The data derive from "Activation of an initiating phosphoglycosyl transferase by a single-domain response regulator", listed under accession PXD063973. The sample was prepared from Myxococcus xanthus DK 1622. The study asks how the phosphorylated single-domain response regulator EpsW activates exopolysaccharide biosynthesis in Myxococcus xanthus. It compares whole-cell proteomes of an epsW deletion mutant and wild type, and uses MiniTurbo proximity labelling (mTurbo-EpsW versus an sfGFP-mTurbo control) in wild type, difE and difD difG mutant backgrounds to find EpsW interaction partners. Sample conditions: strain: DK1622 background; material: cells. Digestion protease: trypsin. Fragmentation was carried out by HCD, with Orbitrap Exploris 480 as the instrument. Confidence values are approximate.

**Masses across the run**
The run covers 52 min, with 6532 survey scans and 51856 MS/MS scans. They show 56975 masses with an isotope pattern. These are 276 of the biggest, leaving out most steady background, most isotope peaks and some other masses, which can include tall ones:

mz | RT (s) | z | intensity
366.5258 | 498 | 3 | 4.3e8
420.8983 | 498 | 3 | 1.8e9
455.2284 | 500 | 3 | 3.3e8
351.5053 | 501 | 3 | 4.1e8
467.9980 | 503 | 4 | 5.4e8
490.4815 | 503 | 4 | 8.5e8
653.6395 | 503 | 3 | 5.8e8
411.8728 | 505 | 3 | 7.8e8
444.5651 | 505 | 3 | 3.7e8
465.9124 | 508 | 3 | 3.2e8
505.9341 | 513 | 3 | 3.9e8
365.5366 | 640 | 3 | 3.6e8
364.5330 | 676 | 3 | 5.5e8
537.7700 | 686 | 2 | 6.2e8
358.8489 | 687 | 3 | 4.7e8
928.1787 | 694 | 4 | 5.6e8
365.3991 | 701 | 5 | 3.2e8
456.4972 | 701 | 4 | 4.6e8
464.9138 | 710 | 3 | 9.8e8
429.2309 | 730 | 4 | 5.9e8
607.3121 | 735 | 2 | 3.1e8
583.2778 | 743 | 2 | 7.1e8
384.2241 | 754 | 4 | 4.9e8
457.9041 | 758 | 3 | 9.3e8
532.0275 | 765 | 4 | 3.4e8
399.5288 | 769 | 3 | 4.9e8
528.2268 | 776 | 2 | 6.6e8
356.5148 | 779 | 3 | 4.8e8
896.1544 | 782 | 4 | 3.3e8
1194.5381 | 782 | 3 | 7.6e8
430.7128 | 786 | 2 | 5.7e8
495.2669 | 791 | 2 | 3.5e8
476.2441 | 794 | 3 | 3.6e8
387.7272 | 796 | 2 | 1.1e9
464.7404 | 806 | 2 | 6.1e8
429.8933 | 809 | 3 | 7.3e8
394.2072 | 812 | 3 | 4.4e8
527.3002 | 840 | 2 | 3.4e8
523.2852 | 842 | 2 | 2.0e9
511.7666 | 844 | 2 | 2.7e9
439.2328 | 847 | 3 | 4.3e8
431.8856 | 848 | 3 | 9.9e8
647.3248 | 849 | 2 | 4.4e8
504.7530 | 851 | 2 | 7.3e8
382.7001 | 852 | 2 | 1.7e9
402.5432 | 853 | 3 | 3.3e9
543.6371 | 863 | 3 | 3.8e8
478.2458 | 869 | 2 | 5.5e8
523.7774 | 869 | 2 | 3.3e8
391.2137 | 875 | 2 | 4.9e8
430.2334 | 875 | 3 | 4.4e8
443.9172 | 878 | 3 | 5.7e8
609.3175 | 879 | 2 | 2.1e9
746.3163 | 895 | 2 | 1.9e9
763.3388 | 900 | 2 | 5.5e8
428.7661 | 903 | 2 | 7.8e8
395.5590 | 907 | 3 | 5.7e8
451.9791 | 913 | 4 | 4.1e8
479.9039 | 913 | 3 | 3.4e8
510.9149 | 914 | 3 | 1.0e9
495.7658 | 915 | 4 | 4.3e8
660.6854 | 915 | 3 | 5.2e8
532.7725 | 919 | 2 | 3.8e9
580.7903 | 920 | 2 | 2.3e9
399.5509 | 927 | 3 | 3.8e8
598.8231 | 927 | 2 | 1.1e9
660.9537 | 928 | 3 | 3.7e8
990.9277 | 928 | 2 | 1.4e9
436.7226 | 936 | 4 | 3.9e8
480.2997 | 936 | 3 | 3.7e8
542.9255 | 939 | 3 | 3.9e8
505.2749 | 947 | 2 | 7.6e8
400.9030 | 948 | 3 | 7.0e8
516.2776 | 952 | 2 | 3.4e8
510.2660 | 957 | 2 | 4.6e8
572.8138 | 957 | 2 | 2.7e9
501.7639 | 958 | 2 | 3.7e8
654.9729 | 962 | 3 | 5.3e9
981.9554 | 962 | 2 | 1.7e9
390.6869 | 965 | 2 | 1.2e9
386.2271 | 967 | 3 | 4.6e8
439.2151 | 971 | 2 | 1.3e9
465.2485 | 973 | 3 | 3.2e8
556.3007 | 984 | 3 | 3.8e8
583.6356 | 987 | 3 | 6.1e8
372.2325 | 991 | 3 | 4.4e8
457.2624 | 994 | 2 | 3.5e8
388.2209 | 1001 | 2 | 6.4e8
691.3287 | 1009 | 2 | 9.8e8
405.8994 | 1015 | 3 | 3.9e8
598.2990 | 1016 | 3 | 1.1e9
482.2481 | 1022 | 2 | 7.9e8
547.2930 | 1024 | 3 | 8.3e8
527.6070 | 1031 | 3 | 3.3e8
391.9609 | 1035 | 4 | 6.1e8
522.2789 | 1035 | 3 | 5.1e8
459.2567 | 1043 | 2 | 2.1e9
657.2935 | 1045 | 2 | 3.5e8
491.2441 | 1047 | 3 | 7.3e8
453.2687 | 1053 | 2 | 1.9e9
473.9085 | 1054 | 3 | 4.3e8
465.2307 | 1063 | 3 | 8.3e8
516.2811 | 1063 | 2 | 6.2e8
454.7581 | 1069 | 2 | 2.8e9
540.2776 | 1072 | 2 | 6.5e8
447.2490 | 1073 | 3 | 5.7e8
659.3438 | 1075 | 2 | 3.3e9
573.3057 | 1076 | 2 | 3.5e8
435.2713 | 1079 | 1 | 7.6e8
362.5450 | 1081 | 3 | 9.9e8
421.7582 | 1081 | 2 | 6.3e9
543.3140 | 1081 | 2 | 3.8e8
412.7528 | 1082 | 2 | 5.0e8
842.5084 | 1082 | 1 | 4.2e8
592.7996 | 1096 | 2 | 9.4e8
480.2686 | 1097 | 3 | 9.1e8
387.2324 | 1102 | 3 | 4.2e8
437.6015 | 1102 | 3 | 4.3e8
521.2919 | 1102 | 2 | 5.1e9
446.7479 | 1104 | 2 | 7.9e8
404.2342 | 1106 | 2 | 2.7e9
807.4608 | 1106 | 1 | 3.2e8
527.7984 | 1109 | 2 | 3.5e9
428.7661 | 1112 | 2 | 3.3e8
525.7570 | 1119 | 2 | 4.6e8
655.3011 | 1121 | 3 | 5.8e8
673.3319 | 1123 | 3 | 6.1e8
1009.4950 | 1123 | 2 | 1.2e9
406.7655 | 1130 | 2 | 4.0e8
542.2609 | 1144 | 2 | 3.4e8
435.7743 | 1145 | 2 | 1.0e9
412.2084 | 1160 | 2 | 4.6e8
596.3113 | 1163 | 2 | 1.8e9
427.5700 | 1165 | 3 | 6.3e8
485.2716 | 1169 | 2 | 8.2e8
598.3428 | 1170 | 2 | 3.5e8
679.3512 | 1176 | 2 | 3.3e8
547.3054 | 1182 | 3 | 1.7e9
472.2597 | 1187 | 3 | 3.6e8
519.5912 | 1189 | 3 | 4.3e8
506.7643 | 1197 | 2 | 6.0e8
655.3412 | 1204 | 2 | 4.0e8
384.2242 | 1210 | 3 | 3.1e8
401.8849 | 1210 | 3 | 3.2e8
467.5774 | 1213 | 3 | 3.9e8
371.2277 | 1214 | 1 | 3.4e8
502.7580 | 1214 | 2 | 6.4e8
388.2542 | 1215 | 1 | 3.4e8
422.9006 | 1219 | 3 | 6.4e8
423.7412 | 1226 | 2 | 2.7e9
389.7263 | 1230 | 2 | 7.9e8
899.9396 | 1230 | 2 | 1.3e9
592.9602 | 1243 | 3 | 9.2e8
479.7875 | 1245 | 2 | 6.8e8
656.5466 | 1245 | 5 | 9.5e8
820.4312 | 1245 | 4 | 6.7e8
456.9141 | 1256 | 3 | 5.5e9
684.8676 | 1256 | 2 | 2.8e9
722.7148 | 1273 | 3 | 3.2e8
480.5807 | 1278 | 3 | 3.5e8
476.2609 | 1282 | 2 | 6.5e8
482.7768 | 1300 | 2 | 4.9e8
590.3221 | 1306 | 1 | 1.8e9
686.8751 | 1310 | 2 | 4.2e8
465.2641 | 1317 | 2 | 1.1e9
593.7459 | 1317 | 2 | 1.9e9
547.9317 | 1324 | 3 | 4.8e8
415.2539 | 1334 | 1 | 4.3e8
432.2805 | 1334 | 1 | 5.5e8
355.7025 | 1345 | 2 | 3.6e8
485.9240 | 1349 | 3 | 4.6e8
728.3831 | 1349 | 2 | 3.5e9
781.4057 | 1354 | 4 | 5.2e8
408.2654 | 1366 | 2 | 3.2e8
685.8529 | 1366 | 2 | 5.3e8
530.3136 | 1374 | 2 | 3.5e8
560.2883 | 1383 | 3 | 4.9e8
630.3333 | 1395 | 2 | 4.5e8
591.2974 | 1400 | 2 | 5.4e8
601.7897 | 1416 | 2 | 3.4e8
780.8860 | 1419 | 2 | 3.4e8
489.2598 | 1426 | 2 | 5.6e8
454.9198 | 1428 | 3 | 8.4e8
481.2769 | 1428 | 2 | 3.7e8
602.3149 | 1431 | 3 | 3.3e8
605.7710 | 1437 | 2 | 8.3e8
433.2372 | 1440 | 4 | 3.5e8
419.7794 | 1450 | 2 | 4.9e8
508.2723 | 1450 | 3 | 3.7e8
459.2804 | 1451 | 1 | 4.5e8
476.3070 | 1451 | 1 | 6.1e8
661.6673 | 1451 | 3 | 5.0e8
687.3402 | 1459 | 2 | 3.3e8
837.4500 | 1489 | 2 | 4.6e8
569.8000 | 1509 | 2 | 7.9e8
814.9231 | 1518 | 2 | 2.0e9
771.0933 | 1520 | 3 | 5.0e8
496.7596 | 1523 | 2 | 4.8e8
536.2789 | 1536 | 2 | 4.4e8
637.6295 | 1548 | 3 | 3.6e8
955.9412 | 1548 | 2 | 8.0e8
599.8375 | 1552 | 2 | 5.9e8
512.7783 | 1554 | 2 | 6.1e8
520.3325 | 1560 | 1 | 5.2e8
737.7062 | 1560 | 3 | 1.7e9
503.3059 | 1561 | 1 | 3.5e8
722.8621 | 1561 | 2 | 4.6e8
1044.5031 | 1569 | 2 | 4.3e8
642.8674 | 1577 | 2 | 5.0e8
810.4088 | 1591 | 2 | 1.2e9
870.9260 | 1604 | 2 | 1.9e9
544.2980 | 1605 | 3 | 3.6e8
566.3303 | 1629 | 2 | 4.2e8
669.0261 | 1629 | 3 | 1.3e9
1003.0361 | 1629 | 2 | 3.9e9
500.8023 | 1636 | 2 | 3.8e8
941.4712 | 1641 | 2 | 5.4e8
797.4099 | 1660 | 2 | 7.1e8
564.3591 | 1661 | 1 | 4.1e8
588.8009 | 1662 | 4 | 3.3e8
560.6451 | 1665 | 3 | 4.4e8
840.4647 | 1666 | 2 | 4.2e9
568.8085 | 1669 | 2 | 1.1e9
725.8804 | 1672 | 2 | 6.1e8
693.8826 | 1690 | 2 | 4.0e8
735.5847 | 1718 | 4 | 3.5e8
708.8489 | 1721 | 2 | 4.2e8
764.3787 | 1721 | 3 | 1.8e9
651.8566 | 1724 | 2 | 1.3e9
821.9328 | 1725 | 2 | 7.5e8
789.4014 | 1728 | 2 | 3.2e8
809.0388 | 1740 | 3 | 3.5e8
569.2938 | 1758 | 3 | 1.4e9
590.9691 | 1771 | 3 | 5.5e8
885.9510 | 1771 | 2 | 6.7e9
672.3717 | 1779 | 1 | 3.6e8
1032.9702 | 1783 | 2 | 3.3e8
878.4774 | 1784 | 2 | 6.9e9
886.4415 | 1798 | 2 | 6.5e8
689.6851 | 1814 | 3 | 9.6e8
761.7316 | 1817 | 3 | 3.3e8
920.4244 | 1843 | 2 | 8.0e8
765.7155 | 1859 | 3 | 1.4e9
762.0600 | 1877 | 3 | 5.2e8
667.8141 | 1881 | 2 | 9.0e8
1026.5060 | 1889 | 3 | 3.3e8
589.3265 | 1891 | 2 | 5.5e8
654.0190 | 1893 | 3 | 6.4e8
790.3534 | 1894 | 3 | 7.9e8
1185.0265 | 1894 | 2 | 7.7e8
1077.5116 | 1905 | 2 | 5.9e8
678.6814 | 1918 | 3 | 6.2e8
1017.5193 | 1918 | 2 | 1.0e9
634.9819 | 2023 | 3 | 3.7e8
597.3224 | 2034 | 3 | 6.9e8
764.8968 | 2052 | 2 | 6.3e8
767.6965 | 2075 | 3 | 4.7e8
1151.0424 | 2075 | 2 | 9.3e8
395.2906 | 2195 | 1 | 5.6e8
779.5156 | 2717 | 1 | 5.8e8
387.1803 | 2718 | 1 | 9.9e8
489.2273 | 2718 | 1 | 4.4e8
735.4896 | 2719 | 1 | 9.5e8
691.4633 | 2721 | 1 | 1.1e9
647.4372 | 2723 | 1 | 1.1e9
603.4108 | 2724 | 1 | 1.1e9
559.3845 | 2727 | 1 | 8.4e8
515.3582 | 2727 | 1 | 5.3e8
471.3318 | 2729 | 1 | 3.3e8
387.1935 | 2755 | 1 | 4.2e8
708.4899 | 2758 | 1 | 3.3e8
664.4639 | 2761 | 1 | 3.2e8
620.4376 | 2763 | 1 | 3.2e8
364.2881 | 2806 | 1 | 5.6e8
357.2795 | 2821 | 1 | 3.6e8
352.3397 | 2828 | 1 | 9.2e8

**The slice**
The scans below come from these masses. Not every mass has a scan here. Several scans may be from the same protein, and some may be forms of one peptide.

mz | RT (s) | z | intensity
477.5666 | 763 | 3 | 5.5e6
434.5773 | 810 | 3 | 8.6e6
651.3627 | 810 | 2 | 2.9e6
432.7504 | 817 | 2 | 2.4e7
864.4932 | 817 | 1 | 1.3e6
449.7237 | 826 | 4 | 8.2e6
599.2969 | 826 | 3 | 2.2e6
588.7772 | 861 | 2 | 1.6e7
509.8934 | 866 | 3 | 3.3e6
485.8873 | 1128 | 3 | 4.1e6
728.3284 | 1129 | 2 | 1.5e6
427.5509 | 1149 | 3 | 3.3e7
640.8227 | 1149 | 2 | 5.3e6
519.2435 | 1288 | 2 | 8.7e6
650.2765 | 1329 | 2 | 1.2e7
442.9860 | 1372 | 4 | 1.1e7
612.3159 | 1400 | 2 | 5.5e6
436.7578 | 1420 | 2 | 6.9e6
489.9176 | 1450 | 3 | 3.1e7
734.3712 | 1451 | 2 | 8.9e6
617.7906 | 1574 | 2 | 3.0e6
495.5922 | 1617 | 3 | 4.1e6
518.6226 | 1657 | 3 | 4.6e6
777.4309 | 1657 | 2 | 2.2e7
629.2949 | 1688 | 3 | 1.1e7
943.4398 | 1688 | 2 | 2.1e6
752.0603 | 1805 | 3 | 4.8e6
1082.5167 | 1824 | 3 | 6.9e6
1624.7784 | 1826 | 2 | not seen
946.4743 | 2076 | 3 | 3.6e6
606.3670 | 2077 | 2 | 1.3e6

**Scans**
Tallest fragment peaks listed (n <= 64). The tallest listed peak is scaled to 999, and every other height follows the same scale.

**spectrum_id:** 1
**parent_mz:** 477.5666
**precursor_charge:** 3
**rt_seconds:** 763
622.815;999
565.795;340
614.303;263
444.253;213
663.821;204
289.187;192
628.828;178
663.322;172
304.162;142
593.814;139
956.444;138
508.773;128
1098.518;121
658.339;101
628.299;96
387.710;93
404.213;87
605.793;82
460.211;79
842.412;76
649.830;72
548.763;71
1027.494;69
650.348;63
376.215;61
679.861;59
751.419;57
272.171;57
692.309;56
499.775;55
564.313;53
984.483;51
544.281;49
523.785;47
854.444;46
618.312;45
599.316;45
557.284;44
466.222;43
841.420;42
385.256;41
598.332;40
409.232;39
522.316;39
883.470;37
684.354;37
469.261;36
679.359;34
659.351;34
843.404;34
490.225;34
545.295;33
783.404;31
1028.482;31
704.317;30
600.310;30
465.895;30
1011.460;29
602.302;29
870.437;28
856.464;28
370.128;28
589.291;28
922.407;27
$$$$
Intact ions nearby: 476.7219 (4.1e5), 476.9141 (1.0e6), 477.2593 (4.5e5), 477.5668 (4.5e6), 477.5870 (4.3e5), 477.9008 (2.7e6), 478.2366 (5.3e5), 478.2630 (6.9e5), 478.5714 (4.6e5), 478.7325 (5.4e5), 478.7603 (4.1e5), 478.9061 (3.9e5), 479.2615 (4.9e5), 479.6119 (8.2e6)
Best candidate: DANNELRVDDAAK
Conf.: 0.99
Not ruled out: none
Protein: Restriction/modification enzyme (MXAN_1808, Q1DBB9)
Peak annotations: {"y3": 289.19, "y7++": 387.71, "y4": 404.21, "y8++": 444.25, "y9-H2O++": 499.78, "y9++": 508.77, "y10-NH3++": 557.28, "y10++": 565.80, "y6-H2O": 600.31, "y11-NH3++": 614.30, "y6": 618.31, "y11++": 622.82, "y12-NH3++": 649.83, "y12++": 658.34, "b9": 1027.49}

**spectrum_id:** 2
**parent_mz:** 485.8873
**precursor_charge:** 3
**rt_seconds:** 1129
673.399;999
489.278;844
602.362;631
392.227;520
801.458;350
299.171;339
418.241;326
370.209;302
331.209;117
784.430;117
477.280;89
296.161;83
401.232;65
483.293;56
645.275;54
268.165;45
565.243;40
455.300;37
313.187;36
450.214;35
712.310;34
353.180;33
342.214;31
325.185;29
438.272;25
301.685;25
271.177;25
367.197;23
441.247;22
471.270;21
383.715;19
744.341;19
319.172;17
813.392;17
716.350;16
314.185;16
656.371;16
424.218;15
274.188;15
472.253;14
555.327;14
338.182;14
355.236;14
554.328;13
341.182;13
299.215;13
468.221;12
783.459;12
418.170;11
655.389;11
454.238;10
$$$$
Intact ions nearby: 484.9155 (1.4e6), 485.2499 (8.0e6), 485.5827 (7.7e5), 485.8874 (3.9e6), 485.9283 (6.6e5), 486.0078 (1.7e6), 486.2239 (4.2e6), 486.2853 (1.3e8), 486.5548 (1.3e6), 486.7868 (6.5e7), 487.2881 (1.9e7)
Best candidate: RMEGGNVFDMGSR
Conf.: 0.90
Not ruled out: none
Protein: Restriction/modification enzyme (MXAN_1808, Q1DBB9)
Peak annotations: {"y3": 319.17, "y4": 450.21, "y5": 565.24, "b6": 645.28, "y6": 712.31, "a7": 716.35, "b7": 744.34}
Likely interfering peptide: GLQAIASGVR (2+), giving y2 274.19, b3 299.17, y3 331.21, b4 370.21, y4 418.24, b5 483.29, y5 489.28, b6 554.33, y6 602.36, y7 673.40, y8 801.46

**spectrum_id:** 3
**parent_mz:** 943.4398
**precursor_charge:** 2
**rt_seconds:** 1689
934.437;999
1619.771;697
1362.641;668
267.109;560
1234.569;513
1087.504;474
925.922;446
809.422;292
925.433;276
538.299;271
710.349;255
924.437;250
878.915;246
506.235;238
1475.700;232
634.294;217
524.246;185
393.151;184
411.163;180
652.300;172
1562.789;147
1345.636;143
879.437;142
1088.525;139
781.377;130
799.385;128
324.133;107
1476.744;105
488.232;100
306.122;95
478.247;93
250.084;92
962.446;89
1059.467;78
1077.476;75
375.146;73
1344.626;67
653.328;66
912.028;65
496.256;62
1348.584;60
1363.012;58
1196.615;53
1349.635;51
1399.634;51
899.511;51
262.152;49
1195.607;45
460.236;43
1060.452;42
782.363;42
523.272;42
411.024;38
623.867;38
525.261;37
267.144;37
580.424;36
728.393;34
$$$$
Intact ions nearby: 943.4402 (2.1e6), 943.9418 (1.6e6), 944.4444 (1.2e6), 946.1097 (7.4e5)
Best candidate: EHGSIQFYDVGDYLSR
Conf.: 0.99
Not ruled out: none
Protein: Restriction/modification enzyme (MXAN_1808, Q1DBB9)
Peak annotations: {"y2": 262.15, "b2": 267.11, "b3-H2O": 306.12, "b3": 324.13, "b4-H2O": 393.15, "b4": 411.16, "a5": 496.26, "b5-H2O": 506.24, "b5": 524.25, "y4": 538.30, "b6-H2O": 634.29, "b6": 652.30, "y5": 653.33, "y6": 710.35, "b7-H2O": 781.38, "b7": 799.39, "y7": 809.42, "y15++": 878.92, "y8": 924.44, "y8 iso1": 925.43, "prec-H2O++": 934.44, "b8": 962.45, "b9-H2O": 1059.47, "b9-NH3": 1060.45, "b9": 1077.48, "y9": 1087.50, "y10": 1234.57, "y11-H2O": 1344.63, "b12": 1348.58, "y11": 1362.64, "y12": 1475.70, "y14": 1619.77}

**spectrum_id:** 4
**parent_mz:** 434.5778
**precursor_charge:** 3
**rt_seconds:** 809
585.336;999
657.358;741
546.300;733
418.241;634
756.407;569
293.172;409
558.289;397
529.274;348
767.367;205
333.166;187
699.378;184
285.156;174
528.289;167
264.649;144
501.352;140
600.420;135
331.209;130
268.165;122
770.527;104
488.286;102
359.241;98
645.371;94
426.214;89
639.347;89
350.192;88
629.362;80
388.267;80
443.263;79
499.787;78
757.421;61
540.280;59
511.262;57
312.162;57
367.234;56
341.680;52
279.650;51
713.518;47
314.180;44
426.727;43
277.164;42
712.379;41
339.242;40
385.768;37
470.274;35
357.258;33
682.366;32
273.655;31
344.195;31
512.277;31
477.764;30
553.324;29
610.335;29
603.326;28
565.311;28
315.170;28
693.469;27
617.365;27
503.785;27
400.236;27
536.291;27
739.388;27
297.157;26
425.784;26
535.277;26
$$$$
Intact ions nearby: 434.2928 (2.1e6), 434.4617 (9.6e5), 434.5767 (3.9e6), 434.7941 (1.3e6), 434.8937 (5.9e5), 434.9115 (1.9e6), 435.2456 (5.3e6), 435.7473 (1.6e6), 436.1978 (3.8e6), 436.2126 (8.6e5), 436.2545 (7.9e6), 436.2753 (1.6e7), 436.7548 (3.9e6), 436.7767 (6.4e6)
Best candidate: KSQVDVVQSVGR
Conf.: 0.99
Not ruled out: none
Protein: Restriction/modification enzyme (MXAN_1808, Q1DBB9)
Peak annotations: {"y5-H2O++": 264.65, "y5++": 273.66, "b5++": 279.65, "internal SQV-H2O": 297.16, "y3-NH3": 314.18, "internal SQV": 315.17, "y3": 331.21, "b3": 344.20, "y4-H2O": 400.24, "y4": 418.24, "b4": 443.26, "y5-H2O": 528.29, "y5-NH3": 529.27, "b5-H2O": 540.28, "y5": 546.30, "b5": 558.29, "a6": 629.36, "b6-H2O": 639.35, "y6": 645.37, "b6": 657.36}
Likely interfering peptide: LGNPELAR (2+), giving b3 285.16, y3 359.24, y4 488.29, y5 585.34, y6 699.38, y7 756.41

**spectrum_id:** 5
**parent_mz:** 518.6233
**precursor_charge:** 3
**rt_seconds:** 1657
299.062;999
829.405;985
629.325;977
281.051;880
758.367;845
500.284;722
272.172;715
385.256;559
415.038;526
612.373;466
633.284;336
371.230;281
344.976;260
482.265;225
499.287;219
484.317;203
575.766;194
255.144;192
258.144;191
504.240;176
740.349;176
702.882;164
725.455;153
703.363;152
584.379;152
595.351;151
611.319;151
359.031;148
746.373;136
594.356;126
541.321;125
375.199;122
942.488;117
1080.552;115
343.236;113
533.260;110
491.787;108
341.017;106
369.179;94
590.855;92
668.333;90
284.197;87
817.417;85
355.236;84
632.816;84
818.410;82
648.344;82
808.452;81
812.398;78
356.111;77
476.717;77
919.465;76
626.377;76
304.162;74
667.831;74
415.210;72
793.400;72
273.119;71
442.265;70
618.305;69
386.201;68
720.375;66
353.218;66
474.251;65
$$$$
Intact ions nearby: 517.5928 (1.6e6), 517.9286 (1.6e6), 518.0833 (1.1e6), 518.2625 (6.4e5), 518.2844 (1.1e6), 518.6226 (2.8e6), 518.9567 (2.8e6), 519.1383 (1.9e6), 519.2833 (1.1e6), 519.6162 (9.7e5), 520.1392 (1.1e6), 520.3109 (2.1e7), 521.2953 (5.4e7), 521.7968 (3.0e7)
Best candidate: LLQSGLIAEEDLPR
Conf.: 0.99
Not ruled out: none
Protein: Restriction/modification enzyme (MXAN_1808, Q1DBB9)
Peak annotations: {"y2-NH3": 255.14, "internal SGL": 258.14, "y2": 272.17, "internal QSG": 273.12, "internal GLI": 284.20, "b3": 355.24, "internal SGLI": 371.23, "y3": 385.26, "internal LQSG": 386.20, "y7++": 415.21, "b4": 442.27, "b5-NH3": 482.27, "b5": 499.29, "y4": 500.28, "a6": 584.38, "b6-H2O": 594.36, "b6-NH3": 595.35, "y5-H2O": 611.32, "b6": 612.37, "y5": 629.33, "b7": 725.46, "y6": 758.37, "y7": 829.41, "y8": 942.49}

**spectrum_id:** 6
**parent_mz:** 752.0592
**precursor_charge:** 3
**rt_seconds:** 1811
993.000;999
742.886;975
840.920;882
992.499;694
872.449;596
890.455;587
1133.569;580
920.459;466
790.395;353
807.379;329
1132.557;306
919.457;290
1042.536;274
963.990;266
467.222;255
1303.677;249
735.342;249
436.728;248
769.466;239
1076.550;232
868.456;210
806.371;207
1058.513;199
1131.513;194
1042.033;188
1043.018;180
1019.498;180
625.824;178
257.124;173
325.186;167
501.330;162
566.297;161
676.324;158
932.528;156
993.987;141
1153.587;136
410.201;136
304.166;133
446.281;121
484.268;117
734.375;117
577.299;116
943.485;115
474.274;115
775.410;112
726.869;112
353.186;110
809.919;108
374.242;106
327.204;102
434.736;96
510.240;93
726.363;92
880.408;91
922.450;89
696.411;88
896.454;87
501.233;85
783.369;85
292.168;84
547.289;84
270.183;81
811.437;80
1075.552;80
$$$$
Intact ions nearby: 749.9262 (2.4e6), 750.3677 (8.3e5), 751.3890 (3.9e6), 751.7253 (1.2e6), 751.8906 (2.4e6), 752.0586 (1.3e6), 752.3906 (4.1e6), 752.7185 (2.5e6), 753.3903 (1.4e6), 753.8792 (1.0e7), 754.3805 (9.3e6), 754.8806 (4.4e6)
Best candidate: GIVGFVTGAGFVESNTTDGLRR selected as M+1
Conf.: 0.90
Not ruled out: none
Protein: Restriction/modification enzyme (MXAN_1808, Q1DBB9)
Peak annotations: {"b3": 270.18, "internal VGF": 304.17, "b4": 327.20, "b5": 474.27, "y4": 501.33, "y13++": 726.36, "y13++ iso1": 726.87, "y15++": 790.40, "y16++": 840.92, "y17++": 890.46, "y18++": 963.99, "y19++": 992.50, "y19++ iso1": 993.00, "y20++": 1042.03, "y20++ iso1": 1042.54, "b14-H2O": 1303.68}

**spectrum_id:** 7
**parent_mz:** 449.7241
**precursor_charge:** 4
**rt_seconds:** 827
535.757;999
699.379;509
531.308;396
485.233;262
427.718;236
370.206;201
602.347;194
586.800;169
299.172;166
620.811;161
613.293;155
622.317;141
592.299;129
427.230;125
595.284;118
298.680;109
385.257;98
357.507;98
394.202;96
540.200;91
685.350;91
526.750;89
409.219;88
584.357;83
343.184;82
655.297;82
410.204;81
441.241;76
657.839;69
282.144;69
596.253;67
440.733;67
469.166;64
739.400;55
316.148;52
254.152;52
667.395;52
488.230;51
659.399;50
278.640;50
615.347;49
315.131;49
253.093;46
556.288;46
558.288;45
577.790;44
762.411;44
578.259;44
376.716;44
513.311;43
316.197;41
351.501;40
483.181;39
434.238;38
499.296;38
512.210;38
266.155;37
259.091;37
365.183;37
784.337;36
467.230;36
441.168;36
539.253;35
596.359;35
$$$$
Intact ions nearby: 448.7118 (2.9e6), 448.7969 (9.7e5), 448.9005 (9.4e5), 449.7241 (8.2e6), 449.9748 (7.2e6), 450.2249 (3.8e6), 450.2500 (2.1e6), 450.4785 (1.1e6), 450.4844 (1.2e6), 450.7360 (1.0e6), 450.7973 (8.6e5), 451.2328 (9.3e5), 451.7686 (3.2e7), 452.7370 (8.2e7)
Best candidate: QGLQEGITDDHAPMKR
Conf.: 0.99
Not ruled out: none
Protein: Restriction/modification enzyme (MXAN_1808, Q1DBB9)
Peak annotations: {"internal DH": 253.09, "y4++": 266.16, "b3-NH3": 282.14, "b3": 299.17, "internal QEG": 315.13, "y9+++": 357.51, "y6++": 370.21, "b4-H2O": 409.22, "b4-NH3": 410.20, "b4": 427.23, "y7++": 427.72, "internal TDDH": 469.17, "y8++": 485.23, "y9-H2O++": 526.75, "y4": 531.31, "y9++": 535.76, "y10++": 592.30, "b6-H2O": 595.28, "y5": 602.35, "b6": 613.29, "y11++": 620.81, "y6": 739.40}

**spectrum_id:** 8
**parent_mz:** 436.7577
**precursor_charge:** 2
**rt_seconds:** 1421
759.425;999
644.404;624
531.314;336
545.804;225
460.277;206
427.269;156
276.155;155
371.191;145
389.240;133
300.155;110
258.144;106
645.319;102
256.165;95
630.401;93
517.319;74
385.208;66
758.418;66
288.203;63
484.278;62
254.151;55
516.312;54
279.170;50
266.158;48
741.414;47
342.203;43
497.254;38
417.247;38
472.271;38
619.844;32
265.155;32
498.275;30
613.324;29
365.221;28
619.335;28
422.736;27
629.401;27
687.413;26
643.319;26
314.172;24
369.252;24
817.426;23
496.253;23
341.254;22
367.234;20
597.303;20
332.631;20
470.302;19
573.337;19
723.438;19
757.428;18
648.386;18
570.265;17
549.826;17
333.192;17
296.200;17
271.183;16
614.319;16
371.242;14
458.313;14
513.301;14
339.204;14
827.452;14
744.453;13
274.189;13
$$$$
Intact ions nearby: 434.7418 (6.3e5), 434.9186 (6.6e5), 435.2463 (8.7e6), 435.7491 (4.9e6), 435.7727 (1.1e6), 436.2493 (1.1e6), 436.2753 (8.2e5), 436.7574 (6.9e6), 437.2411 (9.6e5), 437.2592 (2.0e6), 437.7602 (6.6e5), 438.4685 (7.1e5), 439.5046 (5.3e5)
Best candidate: IDLAALEK
Conf.: 0.99
Not ruled out: none
Protein: Restriction/modification enzyme (MXAN_1808, Q1DBB9)
Peak annotations: {"internal LAA": 256.17, "y2-H2O": 258.14, "y5++": 266.16, "y2": 276.16, "internal DLA": 300.16, "internal ALE": 314.17, "b3": 342.20, "internal LAAL": 369.25, "internal DLAA": 371.19, "internal AALE": 385.21, "y3": 389.24, "y4": 460.28, "b5": 484.28, "y5-H2O": 513.30, "y5": 531.31, "y6": 644.40, "y7-H2O": 741.41, "y7": 759.43}

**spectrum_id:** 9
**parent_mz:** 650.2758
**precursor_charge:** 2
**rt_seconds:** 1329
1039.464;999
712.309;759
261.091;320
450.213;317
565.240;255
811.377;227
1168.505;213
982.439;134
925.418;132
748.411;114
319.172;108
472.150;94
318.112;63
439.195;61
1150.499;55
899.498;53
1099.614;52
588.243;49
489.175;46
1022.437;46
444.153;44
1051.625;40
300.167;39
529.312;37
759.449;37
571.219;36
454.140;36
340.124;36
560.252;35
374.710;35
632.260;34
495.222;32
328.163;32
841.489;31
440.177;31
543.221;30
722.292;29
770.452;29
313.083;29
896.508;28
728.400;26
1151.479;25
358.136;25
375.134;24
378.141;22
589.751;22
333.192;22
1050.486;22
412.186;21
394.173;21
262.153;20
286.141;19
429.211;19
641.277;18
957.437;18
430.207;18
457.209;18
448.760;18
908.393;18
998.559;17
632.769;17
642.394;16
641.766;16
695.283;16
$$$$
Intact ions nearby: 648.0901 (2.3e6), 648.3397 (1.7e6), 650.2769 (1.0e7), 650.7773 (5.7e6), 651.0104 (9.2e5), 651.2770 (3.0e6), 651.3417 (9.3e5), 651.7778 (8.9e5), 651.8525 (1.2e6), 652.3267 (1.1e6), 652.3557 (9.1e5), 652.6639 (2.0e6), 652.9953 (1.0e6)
Against scan 2, this peptide measures about 156.10 Da lighter. Shared peaks include that scan's y3, y4, y5 and y6. Moved by the same mass: that scan's b6 to 489.18 (b5 here), b7 to 588.24 (b6 here).
Best candidate: MEGGNVFDMGSR
Conf.: 0.99
Not ruled out: none
Protein: Restriction/modification enzyme (MXAN_1808, Q1DBB9)
Peak annotations: {"b2": 261.09, "y2": 262.15, "b3": 318.11, "y3": 319.17, "internal GGNV": 328.16, "internal EGGN": 358.14, "b4": 375.13, "y4": 450.21, "b5-NH3": 472.15, "b5": 489.18, "a6": 560.25, "y5": 565.24, "b6-NH3": 571.22, "b6": 588.24, "prec-H2O++": 641.28, "prec-NH3++": 641.77, "y6-NH3": 695.28, "y6": 712.31, "y7": 811.38, "y8-NH3": 908.39, "y8": 925.42, "y9": 982.44, "y10-NH3": 1022.44, "y10": 1039.46, "y11-H2O": 1150.50, "y11-NH3": 1151.48, "y11": 1168.51}

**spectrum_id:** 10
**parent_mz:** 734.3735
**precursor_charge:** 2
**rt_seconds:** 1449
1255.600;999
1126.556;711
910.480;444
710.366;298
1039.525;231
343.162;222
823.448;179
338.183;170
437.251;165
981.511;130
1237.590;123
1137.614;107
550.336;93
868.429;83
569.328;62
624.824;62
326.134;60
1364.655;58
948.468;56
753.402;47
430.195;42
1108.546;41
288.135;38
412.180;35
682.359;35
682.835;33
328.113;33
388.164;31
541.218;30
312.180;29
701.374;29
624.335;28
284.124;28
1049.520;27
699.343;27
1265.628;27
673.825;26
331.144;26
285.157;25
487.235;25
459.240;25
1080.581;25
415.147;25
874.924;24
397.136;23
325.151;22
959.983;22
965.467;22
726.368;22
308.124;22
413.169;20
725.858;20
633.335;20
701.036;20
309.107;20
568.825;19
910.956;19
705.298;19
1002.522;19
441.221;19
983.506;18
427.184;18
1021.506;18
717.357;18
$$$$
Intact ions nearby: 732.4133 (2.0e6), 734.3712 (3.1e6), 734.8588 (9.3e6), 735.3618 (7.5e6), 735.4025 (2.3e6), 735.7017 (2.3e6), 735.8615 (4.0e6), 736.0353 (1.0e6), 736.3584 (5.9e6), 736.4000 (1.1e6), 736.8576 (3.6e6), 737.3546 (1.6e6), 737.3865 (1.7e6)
Best candidate: AMQGVLDALQEHR
Conf.: 0.90
Not ruled out: none
Protein: Restriction/modification enzyme (MXAN_1808, Q1DBB9)
Peak annotations: {"y2": 312.18, "b3": 331.14, "b4": 388.16, "y3": 441.22, "a5": 459.24, "b5": 487.24, "y11-H2O++": 624.34, "y11-NH3++": 624.82, "y11++": 633.34, "y5": 682.36, "prec-NH3++": 725.86, "y6": 753.40, "y7": 868.43, "y8": 981.51, "y9": 1080.58}

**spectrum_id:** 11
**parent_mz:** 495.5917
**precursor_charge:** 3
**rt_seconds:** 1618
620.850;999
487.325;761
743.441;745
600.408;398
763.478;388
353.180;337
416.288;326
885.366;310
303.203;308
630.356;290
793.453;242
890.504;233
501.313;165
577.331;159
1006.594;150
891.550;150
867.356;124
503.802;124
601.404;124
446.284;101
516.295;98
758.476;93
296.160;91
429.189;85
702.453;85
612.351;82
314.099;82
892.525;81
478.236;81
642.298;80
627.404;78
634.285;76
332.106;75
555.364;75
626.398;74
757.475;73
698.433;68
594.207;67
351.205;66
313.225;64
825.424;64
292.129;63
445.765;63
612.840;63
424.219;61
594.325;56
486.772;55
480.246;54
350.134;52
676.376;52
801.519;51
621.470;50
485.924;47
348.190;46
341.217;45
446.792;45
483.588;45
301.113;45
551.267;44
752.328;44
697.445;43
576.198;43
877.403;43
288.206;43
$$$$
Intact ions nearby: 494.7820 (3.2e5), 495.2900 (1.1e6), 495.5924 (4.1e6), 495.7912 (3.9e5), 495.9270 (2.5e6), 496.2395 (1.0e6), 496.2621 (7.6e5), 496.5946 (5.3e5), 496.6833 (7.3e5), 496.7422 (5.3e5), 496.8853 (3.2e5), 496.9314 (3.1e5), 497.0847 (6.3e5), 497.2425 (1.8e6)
Best candidate: DESFDKYIALGVK
Conf.: 0.99
Not ruled out: none
Protein: Restriction/modification enzyme (MXAN_1808, Q1DBB9)
Peak annotations: {"y3": 303.20, "b3-H2O": 314.10, "b3": 332.11, "internal ALGV": 341.22, "internal YIA": 348.19, "internal SFD": 350.13, "y4": 416.29, "y8++": 446.28, "y5": 487.33, "y9++": 503.80, "b5-H2O": 576.20, "y10++": 577.33, "b5": 594.21, "y6": 600.41, "y11++": 620.85, "y12-H2O++": 676.38, "y7": 763.48, "b7-H2O": 867.36, "b7": 885.37, "y8": 891.55, "y9": 1006.59}

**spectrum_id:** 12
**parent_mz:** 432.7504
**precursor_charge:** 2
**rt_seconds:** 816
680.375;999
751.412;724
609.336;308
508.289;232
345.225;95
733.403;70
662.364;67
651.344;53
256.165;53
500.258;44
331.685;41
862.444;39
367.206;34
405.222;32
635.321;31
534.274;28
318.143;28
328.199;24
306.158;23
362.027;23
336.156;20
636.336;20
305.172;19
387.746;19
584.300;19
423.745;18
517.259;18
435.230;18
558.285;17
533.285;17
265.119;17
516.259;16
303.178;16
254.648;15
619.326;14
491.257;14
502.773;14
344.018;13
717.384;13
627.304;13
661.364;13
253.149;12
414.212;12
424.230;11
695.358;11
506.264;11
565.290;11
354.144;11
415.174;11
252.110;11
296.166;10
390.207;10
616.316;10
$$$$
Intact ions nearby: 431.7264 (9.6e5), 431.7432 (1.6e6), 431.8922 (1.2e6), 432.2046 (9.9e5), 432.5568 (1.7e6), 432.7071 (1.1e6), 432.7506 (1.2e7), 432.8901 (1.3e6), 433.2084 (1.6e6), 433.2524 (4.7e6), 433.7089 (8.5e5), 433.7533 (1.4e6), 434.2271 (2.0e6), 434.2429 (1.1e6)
Best candidate: IAATYVAR
Conf.: 0.99
Not ruled out: none
Protein: Restriction/modification enzyme (MXAN_1808, Q1DBB9)
Peak annotations: {"y4++": 254.65, "b3": 256.17, "internal TY": 265.12, "y5-H2O++": 296.17, "y5++": 305.17, "internal ATY-H2O": 318.14, "y3-NH3": 328.20, "y6-H2O++": 331.69, "internal ATY": 336.16, "y3": 345.23, "y7-H2O++": 367.21, "prec-H2O++": 423.75, "y4-NH3": 491.26, "y4": 508.29, "y5": 609.34, "y6-H2O": 662.36, "y6": 680.38, "y7-H2O": 733.40, "y7": 751.41}

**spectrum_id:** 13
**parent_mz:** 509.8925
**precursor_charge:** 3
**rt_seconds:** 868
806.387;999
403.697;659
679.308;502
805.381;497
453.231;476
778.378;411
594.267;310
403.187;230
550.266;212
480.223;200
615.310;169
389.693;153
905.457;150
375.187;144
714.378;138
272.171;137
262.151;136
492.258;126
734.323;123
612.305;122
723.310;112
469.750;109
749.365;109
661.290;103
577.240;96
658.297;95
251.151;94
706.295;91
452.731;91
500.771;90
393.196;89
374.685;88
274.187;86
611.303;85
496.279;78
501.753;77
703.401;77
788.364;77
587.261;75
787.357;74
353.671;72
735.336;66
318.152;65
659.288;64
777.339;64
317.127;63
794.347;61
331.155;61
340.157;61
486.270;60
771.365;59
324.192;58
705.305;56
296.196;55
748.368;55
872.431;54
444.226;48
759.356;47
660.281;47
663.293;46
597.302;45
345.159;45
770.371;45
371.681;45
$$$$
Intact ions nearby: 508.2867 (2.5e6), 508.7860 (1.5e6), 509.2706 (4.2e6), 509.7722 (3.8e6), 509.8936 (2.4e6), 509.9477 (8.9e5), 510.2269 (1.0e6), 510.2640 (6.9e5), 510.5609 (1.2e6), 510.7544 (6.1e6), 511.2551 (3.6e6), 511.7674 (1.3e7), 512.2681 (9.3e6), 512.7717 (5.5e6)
Best candidate: FSGHSFAAENSMSR
Conf.: 0.99
Not ruled out: none
Protein: Restriction/modification enzyme (MXAN_1808, Q1DBB9)
Peak annotations: {"y2": 262.15, "y3-H2O": 375.19, "y3": 393.20, "b8++": 403.19, "y4": 480.22, "y5-NH3": 577.24, "y5": 594.27, "b6": 663.29, "y6-H2O": 705.31, "y6": 723.31, "b7": 734.32, "b8-H2O": 787.36, "y7": 794.35}

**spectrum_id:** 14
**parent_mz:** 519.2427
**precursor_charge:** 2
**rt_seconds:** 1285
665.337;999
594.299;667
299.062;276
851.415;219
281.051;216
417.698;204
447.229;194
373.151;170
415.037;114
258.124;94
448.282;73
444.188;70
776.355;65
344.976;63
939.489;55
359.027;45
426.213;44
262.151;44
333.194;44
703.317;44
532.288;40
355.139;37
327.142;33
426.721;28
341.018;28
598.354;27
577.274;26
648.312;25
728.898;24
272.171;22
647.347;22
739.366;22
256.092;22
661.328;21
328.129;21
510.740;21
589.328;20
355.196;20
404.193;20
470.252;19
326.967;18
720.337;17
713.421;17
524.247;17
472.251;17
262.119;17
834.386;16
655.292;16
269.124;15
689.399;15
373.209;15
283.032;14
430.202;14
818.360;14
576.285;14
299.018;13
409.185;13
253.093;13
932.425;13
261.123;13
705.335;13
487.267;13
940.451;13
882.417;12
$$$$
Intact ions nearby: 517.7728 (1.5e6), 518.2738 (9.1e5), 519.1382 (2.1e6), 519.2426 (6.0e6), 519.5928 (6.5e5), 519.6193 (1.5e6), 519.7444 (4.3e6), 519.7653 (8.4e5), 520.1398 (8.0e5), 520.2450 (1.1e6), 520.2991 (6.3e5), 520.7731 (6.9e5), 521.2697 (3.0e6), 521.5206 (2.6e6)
Best candidate: DAWAFNASR
Conf.: 0.99
Not ruled out: none
Protein: Restriction/modification enzyme (MXAN_1808, Q1DBB9)
Peak annotations: {"internal AW": 258.12, "internal FN": 262.12, "y2": 262.15, "b3-H2O": 355.14, "b3": 373.15, "internal AFNA": 404.19, "y7-NH3++": 417.70, "y7++": 426.21, "y4-NH3": 430.20, "b4": 444.19, "y4": 447.23, "y5-H2O": 576.29, "y5-NH3": 577.27, "y5": 594.30, "y6-NH3": 648.31, "y6": 665.34, "y7-NH3": 834.39, "y7": 851.42}

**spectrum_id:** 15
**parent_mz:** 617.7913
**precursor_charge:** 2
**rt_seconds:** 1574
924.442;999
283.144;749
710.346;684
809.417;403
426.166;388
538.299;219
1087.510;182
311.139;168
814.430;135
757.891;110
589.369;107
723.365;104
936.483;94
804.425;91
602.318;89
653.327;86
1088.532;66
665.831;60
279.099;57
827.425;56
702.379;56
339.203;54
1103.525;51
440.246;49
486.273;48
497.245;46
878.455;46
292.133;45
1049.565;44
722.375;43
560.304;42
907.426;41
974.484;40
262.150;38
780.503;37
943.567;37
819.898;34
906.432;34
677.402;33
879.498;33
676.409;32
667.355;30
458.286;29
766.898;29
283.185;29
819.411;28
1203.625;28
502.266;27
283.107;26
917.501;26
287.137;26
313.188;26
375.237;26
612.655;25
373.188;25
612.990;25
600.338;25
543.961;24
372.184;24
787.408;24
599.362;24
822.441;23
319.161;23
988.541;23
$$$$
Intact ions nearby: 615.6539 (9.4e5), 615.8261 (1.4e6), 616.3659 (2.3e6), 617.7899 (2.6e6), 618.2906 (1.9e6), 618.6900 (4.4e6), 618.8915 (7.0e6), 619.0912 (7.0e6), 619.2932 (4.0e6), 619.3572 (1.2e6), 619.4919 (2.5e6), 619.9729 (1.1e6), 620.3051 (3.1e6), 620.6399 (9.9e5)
Relative to scan 3, the neutral mass is about 651.30 Da lighter. Shared peaks include that scan's y2, y4, y5, y6, y7, y8 and y9. Shifted by that mass: scan 3's b8 to 311.14 (b2 here).
Best candidate: FYDVGDYLSR
Conf.: 0.99
Not ruled out: none
Protein: Restriction/modification enzyme (MXAN_1808, Q1DBB9)
Peak annotations: {"y2": 262.15, "internal YD": 279.10, "a2": 283.14, "b2": 311.14, "y3": 375.24, "b3": 426.17, "y4": 538.30, "y5": 653.33, "y6": 710.35, "y7": 809.42, "y8-H2O": 906.43, "y8": 924.44, "y9": 1087.51}

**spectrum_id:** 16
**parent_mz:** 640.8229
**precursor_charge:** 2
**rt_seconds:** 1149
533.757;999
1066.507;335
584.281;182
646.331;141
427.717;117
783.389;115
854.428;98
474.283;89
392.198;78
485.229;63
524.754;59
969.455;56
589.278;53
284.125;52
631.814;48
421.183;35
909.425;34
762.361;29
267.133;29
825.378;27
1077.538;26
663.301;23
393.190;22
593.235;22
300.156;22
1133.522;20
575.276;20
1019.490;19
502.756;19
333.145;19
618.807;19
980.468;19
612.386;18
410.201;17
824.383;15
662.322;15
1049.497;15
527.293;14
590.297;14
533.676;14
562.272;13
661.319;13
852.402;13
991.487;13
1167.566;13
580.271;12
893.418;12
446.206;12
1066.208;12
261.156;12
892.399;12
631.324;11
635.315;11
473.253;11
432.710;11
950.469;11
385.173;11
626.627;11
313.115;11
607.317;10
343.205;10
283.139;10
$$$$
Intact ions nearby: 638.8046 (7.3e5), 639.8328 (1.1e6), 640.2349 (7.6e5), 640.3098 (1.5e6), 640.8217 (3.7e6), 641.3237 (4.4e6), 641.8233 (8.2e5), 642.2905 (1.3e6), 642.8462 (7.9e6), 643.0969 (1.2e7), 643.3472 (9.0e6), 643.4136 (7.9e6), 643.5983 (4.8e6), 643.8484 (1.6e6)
Best candidate: ITPDAHGDWLR
Conf.: 0.99
Not ruled out: none
Protein: Restriction/modification enzyme (MXAN_1808, Q1DBB9)
Peak annotations: {"internal PDA": 284.13, "internal TPDA": 385.17, "y6++": 392.20, "internal PDAH": 421.18, "y7++": 427.72, "y3": 474.28, "y8++": 485.23, "y9-H2O++": 524.75, "y9++": 533.76, "y10-H2O++": 575.28, "y10++": 584.28, "internal PDAHGD": 593.24, "a6": 607.32, "prec-H2O++": 631.81, "b6": 635.32, "y5": 646.33, "y6": 783.39, "y7": 854.43, "y8": 969.46, "y9": 1066.51}

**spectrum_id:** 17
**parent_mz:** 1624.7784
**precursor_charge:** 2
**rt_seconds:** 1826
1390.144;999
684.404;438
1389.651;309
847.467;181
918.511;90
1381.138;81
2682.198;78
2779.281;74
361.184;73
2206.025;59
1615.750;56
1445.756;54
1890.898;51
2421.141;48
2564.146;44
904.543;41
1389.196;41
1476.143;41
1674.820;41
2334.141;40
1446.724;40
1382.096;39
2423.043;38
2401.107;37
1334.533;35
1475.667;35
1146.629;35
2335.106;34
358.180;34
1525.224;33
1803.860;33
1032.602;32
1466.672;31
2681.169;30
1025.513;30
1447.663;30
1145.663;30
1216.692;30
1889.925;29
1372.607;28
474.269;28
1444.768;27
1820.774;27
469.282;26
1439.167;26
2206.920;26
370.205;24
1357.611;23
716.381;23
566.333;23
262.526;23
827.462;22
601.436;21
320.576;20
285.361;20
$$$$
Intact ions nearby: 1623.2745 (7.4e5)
Best candidate: VVVGNPPYSEGQESENDNNAN[Deamidated]LAYPLLDAR selected as M+2
Conf.: 0.35
Not ruled out: VVVGNPPYSEGQESENDNN[Deamidated]ANLAYPLLDAR selected as M+2 0.20; VVVGNPPYSEGQESENDN[Deamidated]NANLAYPLLDAR selected as M+2 0.15; VVVGNPPYSEGQESEN[Deamidated]DNNANLAYPLLDAR selected as M+2 0.15
Protein: Restriction/modification enzyme (MXAN_1808, Q1DBB9)
Peak annotations (first sequence): {"internal PPY": 358.18, "y3": 361.18, "b5": 469.28, "y4": 474.27, "b6": 566.33, "y6": 684.40, "y7": 847.47, "y8": 918.51, "b10-NH3": 1025.51, "y10": 1146.63, "y25-NH3++": 1381.14, "y25++": 1389.65, "y25++ iso1": 1390.14, "y13": 1445.76, "y27-NH3++": 1466.67, "y15": 1674.82, "y16": 1803.86, "y17": 1890.90, "y22": 2421.14, "y24": 2681.17}

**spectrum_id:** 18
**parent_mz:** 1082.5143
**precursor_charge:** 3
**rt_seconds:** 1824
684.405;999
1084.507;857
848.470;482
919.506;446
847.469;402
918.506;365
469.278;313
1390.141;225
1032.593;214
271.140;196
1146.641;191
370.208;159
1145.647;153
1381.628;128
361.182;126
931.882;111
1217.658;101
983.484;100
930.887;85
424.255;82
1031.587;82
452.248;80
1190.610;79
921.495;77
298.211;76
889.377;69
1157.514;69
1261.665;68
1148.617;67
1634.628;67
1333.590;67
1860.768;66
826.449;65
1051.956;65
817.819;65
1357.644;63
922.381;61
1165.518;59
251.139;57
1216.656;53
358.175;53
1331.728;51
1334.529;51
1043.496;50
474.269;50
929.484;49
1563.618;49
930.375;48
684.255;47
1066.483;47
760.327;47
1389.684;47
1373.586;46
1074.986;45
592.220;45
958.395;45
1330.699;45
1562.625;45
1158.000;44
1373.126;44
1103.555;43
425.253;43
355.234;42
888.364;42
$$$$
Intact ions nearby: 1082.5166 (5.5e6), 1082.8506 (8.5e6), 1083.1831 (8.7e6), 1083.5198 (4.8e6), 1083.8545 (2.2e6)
Best candidate: VVVGNPPYSEGQESENDNNANLAYPLLDAR
Conf.: 0.90
Not ruled out: none
Protein: Restriction/modification enzyme (MXAN_1808, Q1DBB9)
Peak annotations: {"internal VGN": 271.14, "b3": 298.21, "b4": 355.23, "internal PPY": 358.18, "y3": 361.18, "internal VVGN": 370.21, "b5-NH3": 452.25, "b5": 469.28, "y4": 474.27, "y6": 684.41, "b8": 826.45, "y7": 847.47, "y8": 918.51, "y9": 1031.59, "y10": 1145.65, "y10 iso1": 1146.64, "y11": 1216.66, "y12": 1330.70}

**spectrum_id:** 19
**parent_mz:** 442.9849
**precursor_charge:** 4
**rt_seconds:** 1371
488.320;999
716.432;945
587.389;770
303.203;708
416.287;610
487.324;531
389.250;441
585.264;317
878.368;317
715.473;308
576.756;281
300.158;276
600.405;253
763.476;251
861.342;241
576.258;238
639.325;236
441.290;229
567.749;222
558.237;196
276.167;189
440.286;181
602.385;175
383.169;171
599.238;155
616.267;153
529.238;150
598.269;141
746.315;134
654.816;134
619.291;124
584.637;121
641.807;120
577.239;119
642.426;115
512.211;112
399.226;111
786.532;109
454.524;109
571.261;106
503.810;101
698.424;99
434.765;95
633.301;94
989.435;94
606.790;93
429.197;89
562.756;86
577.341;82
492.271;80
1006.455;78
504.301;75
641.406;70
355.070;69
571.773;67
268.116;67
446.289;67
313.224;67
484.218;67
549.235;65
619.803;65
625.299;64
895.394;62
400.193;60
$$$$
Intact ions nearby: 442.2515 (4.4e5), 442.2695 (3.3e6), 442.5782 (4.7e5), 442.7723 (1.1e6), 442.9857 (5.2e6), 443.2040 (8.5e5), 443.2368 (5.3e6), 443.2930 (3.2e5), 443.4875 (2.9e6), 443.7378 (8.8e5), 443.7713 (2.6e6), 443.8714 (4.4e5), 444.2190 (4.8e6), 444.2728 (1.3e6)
Against scan 11, this peptide measures about 284.16 Da heavier. Shared peaks include scan 11's y3, y4, y5, y6, y7, y8++, y9++ and y10++. Moved by the same mass: scan 11's b3 to 616.27 (b5 here), b5 to 878.37 (b7 here).
Best candidate: QRDESFDKYIALGVK
Conf.: 0.99
Not ruled out: none
Protein: Restriction/modification enzyme (MXAN_1808, Q1DBB9)
Peak annotations: {"y3": 303.20, "b3-NH3": 383.17, "b3": 400.19, "y4": 416.29, "y8++": 446.29, "y5": 487.32, "y9++": 503.81, "b4-NH3": 512.21, "b4": 529.24, "b9-H2O++": 576.26, "b9-NH3++": 576.76, "y10++": 577.34, "b9++": 585.26, "b5-H2O": 598.27, "b5-NH3": 599.24, "y6": 600.41, "b5": 616.27, "b10-NH3++": 633.30, "b10++": 641.81, "b6-NH3": 746.32, "y7": 763.48, "b7-NH3": 861.34, "b7": 878.37, "b8-NH3": 989.44, "b8": 1006.46}
Likely interfering peptide: GLEVVLTR (2+), giving y2 276.17, b3 300.16, y3 389.25, b4 399.23, y4 488.32, y5 587.39, y6 716.43

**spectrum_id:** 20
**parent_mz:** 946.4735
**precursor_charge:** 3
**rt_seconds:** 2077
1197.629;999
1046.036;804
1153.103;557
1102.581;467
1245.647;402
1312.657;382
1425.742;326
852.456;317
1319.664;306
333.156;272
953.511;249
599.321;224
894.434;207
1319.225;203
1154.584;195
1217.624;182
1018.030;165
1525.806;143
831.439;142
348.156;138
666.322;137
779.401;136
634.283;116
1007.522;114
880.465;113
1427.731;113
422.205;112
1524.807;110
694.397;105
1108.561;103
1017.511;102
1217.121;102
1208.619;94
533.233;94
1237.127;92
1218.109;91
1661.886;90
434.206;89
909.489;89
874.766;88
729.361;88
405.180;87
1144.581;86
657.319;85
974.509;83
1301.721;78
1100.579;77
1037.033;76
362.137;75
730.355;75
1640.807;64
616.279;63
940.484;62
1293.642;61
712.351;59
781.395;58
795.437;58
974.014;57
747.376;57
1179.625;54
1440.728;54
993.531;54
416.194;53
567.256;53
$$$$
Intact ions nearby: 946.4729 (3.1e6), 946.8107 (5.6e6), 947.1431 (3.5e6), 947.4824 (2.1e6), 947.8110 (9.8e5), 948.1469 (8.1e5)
Best candidate: AEFGQTLGSEGVHVIDPFTGTGTFITR
Conf.: 0.99
Not ruled out: none
Protein: Restriction/modification enzyme (MXAN_1808, Q1DBB9)
Peak annotations: {"internal FGQ": 333.16, "b3": 348.16, "b4": 405.18, "internal FGQT": 434.21, "b5": 533.23, "y11++": 599.32, "b6-H2O": 616.28, "b6": 634.28, "b13++": 657.32, "y6": 694.40, "b7-H2O": 729.36, "b7-NH3": 730.36, "b7": 747.38, "y7": 795.44, "y15++": 831.44, "y8": 852.46, "y17++": 909.49, "prec-H2O+++": 940.48, "y9": 953.51, "y18++": 974.01, "y18++ iso1": 974.51, "y19++": 1017.51, "y20-H2O++": 1037.03, "y20++": 1046.04, "y10": 1100.58, "y21++": 1102.58, "y22-NH3++": 1144.58, "y22++": 1153.10, "y11-H2O": 1179.63, "y11": 1197.63, "y23-NH3++": 1208.62, "y23++": 1217.12, "y23++ iso1": 1217.62, "y24-NH3++": 1237.13, "y24++": 1245.65, "y12": 1312.66, "y13": 1425.74, "y14": 1524.81, "y14 iso1": 1525.81, "b16": 1640.81, "y15": 1661.89}

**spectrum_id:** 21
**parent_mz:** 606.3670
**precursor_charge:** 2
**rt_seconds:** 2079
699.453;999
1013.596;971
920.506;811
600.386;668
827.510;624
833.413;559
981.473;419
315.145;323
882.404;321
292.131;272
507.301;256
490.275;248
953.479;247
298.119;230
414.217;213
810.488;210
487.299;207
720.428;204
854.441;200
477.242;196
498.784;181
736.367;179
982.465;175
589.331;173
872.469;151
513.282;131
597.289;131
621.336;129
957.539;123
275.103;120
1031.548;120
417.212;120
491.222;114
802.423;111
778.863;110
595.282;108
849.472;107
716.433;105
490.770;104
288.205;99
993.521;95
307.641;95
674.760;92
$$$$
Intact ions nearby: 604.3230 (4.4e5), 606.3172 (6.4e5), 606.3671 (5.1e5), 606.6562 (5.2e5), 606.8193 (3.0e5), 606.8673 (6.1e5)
Best candidate: VVWQVLQALR
Conf.: 0.99
Not ruled out: none
Protein: Restriction/modification enzyme (MXAN_1808, Q1DBB9)
Peak annotations: {"y2": 288.21, "internal VWQ": 414.22, "y4": 487.30, "y8-NH3++": 498.78, "y8++": 507.30, "b4": 513.28, "y5": 600.39, "y6": 699.45, "y7-NH3": 810.49, "y7": 827.51, "y8": 1013.60}

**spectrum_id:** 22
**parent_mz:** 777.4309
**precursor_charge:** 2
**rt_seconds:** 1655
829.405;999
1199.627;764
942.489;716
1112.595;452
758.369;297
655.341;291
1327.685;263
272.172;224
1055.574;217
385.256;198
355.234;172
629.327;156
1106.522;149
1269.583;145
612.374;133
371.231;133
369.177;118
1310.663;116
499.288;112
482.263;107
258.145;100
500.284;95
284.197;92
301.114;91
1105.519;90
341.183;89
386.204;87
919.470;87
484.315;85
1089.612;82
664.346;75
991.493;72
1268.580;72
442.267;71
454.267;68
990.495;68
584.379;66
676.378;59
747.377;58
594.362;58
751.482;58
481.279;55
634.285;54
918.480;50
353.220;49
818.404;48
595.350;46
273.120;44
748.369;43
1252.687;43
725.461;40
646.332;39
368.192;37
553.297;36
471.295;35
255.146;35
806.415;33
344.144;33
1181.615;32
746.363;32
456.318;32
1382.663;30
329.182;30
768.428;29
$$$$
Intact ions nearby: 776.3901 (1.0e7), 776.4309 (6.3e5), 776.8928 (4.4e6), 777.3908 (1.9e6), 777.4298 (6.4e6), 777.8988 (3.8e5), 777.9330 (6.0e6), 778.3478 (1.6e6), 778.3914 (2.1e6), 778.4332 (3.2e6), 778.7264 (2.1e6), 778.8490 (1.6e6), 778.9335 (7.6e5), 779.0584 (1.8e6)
The same neutral mass as scan 5, in a different charge state and at about the same time. The peaks in common include scan 5's b7, y2, y3, y4, y5, y6, y7 and y8.
Best candidate: LLQSGLIAEEDLPR
Conf.: 0.99
Not ruled out: none
Protein: Restriction/modification enzyme (MXAN_1808, Q1DBB9)
Peak annotations: {"y2-NH3": 255.15, "internal SGL": 258.15, "y2": 272.17, "internal QSG": 273.12, "internal GLI": 284.20, "internal LQS": 329.18, "b3": 355.23, "internal SGLI": 371.23, "y3": 385.26, "internal LQSG": 386.20, "b4": 442.27, "a5": 471.30, "b5-H2O": 481.28, "b5-NH3": 482.26, "b5": 499.29, "y4": 500.28, "a6": 584.38, "b6-H2O": 594.36, "b6-NH3": 595.35, "b6": 612.37, "y5": 629.33, "y12-H2O++": 655.34, "y12++": 664.35, "b7": 725.46, "y6": 758.37, "prec-H2O++": 768.43, "y7": 829.41, "y8": 942.49, "y9": 1055.57, "y10": 1112.60, "y11-H2O": 1181.62, "y11": 1199.63, "y12-NH3": 1310.66, "y12": 1327.69}

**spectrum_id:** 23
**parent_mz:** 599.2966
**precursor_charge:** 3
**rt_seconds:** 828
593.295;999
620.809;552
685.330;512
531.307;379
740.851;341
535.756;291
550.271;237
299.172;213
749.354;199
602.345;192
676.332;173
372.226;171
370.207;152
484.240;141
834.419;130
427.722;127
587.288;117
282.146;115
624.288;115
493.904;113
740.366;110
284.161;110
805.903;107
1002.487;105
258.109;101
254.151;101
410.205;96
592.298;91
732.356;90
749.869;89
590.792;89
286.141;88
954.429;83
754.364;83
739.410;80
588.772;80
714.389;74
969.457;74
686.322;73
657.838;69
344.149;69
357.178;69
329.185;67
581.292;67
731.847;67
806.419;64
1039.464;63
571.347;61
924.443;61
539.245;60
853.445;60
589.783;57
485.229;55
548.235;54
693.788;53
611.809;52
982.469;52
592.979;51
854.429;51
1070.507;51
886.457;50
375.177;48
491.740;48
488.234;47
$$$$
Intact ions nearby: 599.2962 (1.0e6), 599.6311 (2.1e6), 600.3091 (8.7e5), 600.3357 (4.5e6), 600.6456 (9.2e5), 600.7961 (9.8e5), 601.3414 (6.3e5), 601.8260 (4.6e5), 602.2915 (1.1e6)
The same neutral mass as scan 7, at another charge and at about the same time. The peaks in common include that scan's y5, y6, y6++, y7++, y8++, y9++, y10++ and y11++.
Best candidate: QGLQEGITDDHAPMKR
Conf.: 0.99
Not ruled out: none
Protein: Restriction/modification enzyme (MXAN_1808, Q1DBB9)
Peak annotations: {"internal QE": 258.11, "b3-NH3": 282.15, "b3": 299.17, "y6++": 370.21, "b4-NH3": 410.21, "y7++": 427.72, "y8++": 485.23, "y4": 531.31, "y9++": 535.76, "b5-NH3": 539.25, "b11-H2O++": 588.77, "y10++": 592.30, "prec-H2O+++": 593.30, "y5": 602.35, "y11-H2O++": 611.81, "y11++": 620.81, "b12-H2O++": 624.29, "y12-H2O++": 676.33, "y12++": 685.33, "y6": 739.41, "y13-NH3++": 740.85, "y13++": 749.35, "y14++": 805.90, "y15++": 834.42, "y7": 854.43, "b9-H2O": 924.44, "y8": 969.46, "b10-H2O": 1039.46, "y9": 1070.51}

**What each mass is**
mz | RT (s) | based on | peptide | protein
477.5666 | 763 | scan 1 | DANNELRVDDAAK | Restriction/modification enzyme (Q1DBB9)
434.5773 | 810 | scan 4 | KSQVDVVQSVGR | Restriction/modification enzyme (Q1DBB9)
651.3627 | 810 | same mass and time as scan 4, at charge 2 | KSQVDVVQSVGR | Restriction/modification enzyme (Q1DBB9)
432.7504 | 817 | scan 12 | IAATYVAR | Restriction/modification enzyme (Q1DBB9)
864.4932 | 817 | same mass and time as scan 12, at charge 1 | IAATYVAR | Restriction/modification enzyme (Q1DBB9)
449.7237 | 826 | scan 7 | QGLQEGITDDHAPMKR | Restriction/modification enzyme (Q1DBB9)
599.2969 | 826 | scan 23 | QGLQEGITDDHAPMKR | Restriction/modification enzyme (Q1DBB9)
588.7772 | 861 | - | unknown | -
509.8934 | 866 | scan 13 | FSGHSFAAENSMSR | Restriction/modification enzyme (Q1DBB9)
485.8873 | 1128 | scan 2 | RMEGGNVFDMGSR | Restriction/modification enzyme (Q1DBB9)
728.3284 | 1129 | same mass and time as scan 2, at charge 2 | RMEGGNVFDMGSR | Restriction/modification enzyme (Q1DBB9)
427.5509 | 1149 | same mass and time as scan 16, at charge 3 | ITPDAHGDWLR | Restriction/modification enzyme (Q1DBB9)
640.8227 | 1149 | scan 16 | ITPDAHGDWLR | Restriction/modification enzyme (Q1DBB9)
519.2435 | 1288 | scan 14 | DAWAFNASR | Restriction/modification enzyme (Q1DBB9)
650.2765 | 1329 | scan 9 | MEGGNVFDMGSR | Restriction/modification enzyme (Q1DBB9)
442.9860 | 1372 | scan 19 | QRDESFDKYIALGVK | Restriction/modification enzyme (Q1DBB9)
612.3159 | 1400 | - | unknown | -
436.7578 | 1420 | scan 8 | IDLAALEK | Restriction/modification enzyme (Q1DBB9)
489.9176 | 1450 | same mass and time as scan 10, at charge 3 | AMQGVLDALQEHR | Restriction/modification enzyme (Q1DBB9)
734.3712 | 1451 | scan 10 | AMQGVLDALQEHR | Restriction/modification enzyme (Q1DBB9)
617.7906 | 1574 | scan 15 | FYDVGDYLSR | Restriction/modification enzyme (Q1DBB9)
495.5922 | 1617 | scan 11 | DESFDKYIALGVK | Restriction/modification enzyme (Q1DBB9)
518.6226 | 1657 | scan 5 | LLQSGLIAEEDLPR | Restriction/modification enzyme (Q1DBB9)
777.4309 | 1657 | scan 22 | LLQSGLIAEEDLPR | Restriction/modification enzyme (Q1DBB9)
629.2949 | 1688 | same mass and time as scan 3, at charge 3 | EHGSIQFYDVGDYLSR | Restriction/modification enzyme (Q1DBB9)
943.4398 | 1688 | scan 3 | EHGSIQFYDVGDYLSR | Restriction/modification enzyme (Q1DBB9)
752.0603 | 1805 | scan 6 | GIVGFVTGAGFVESNTTDGLRR selected as M+1 | Restriction/modification enzyme (Q1DBB9)
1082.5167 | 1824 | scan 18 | VVVGNPPYSEGQESENDNNANLAYPLLDAR | Restriction/modification enzyme (Q1DBB9)
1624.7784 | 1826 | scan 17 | VVVGNPPYSEGQESENDNNAN[Deamidated]LAYPLLDAR selected as M+2 (uncertain) | Restriction/modification enzyme (Q1DBB9)
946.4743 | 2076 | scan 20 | AEFGQTLGSEGVHVIDPFTGTGTFITR | Restriction/modification enzyme (Q1DBB9)
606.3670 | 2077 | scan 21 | VVWQVLQALR | Restriction/modification enzyme (Q1DBB9)

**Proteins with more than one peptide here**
- Scans 1, 2, 3, 4, 5, 6, 7, 8, 9, 10, 11, 12, 13, 14, 15, 16, 17, 18, 19, 20, 21, 22 and 23: 20 peptides of Restriction/modification enzyme (MXAN_1808, Q1DBB9). These scans cover residues 137-144, 433-445, 456-471, 582-593, 632-641, 809-835, 909-949, 1026-1063, 1091-1112, 1138-1150, 1166-1181, 1206-1231 and 1253-1261 of its 1656 residues.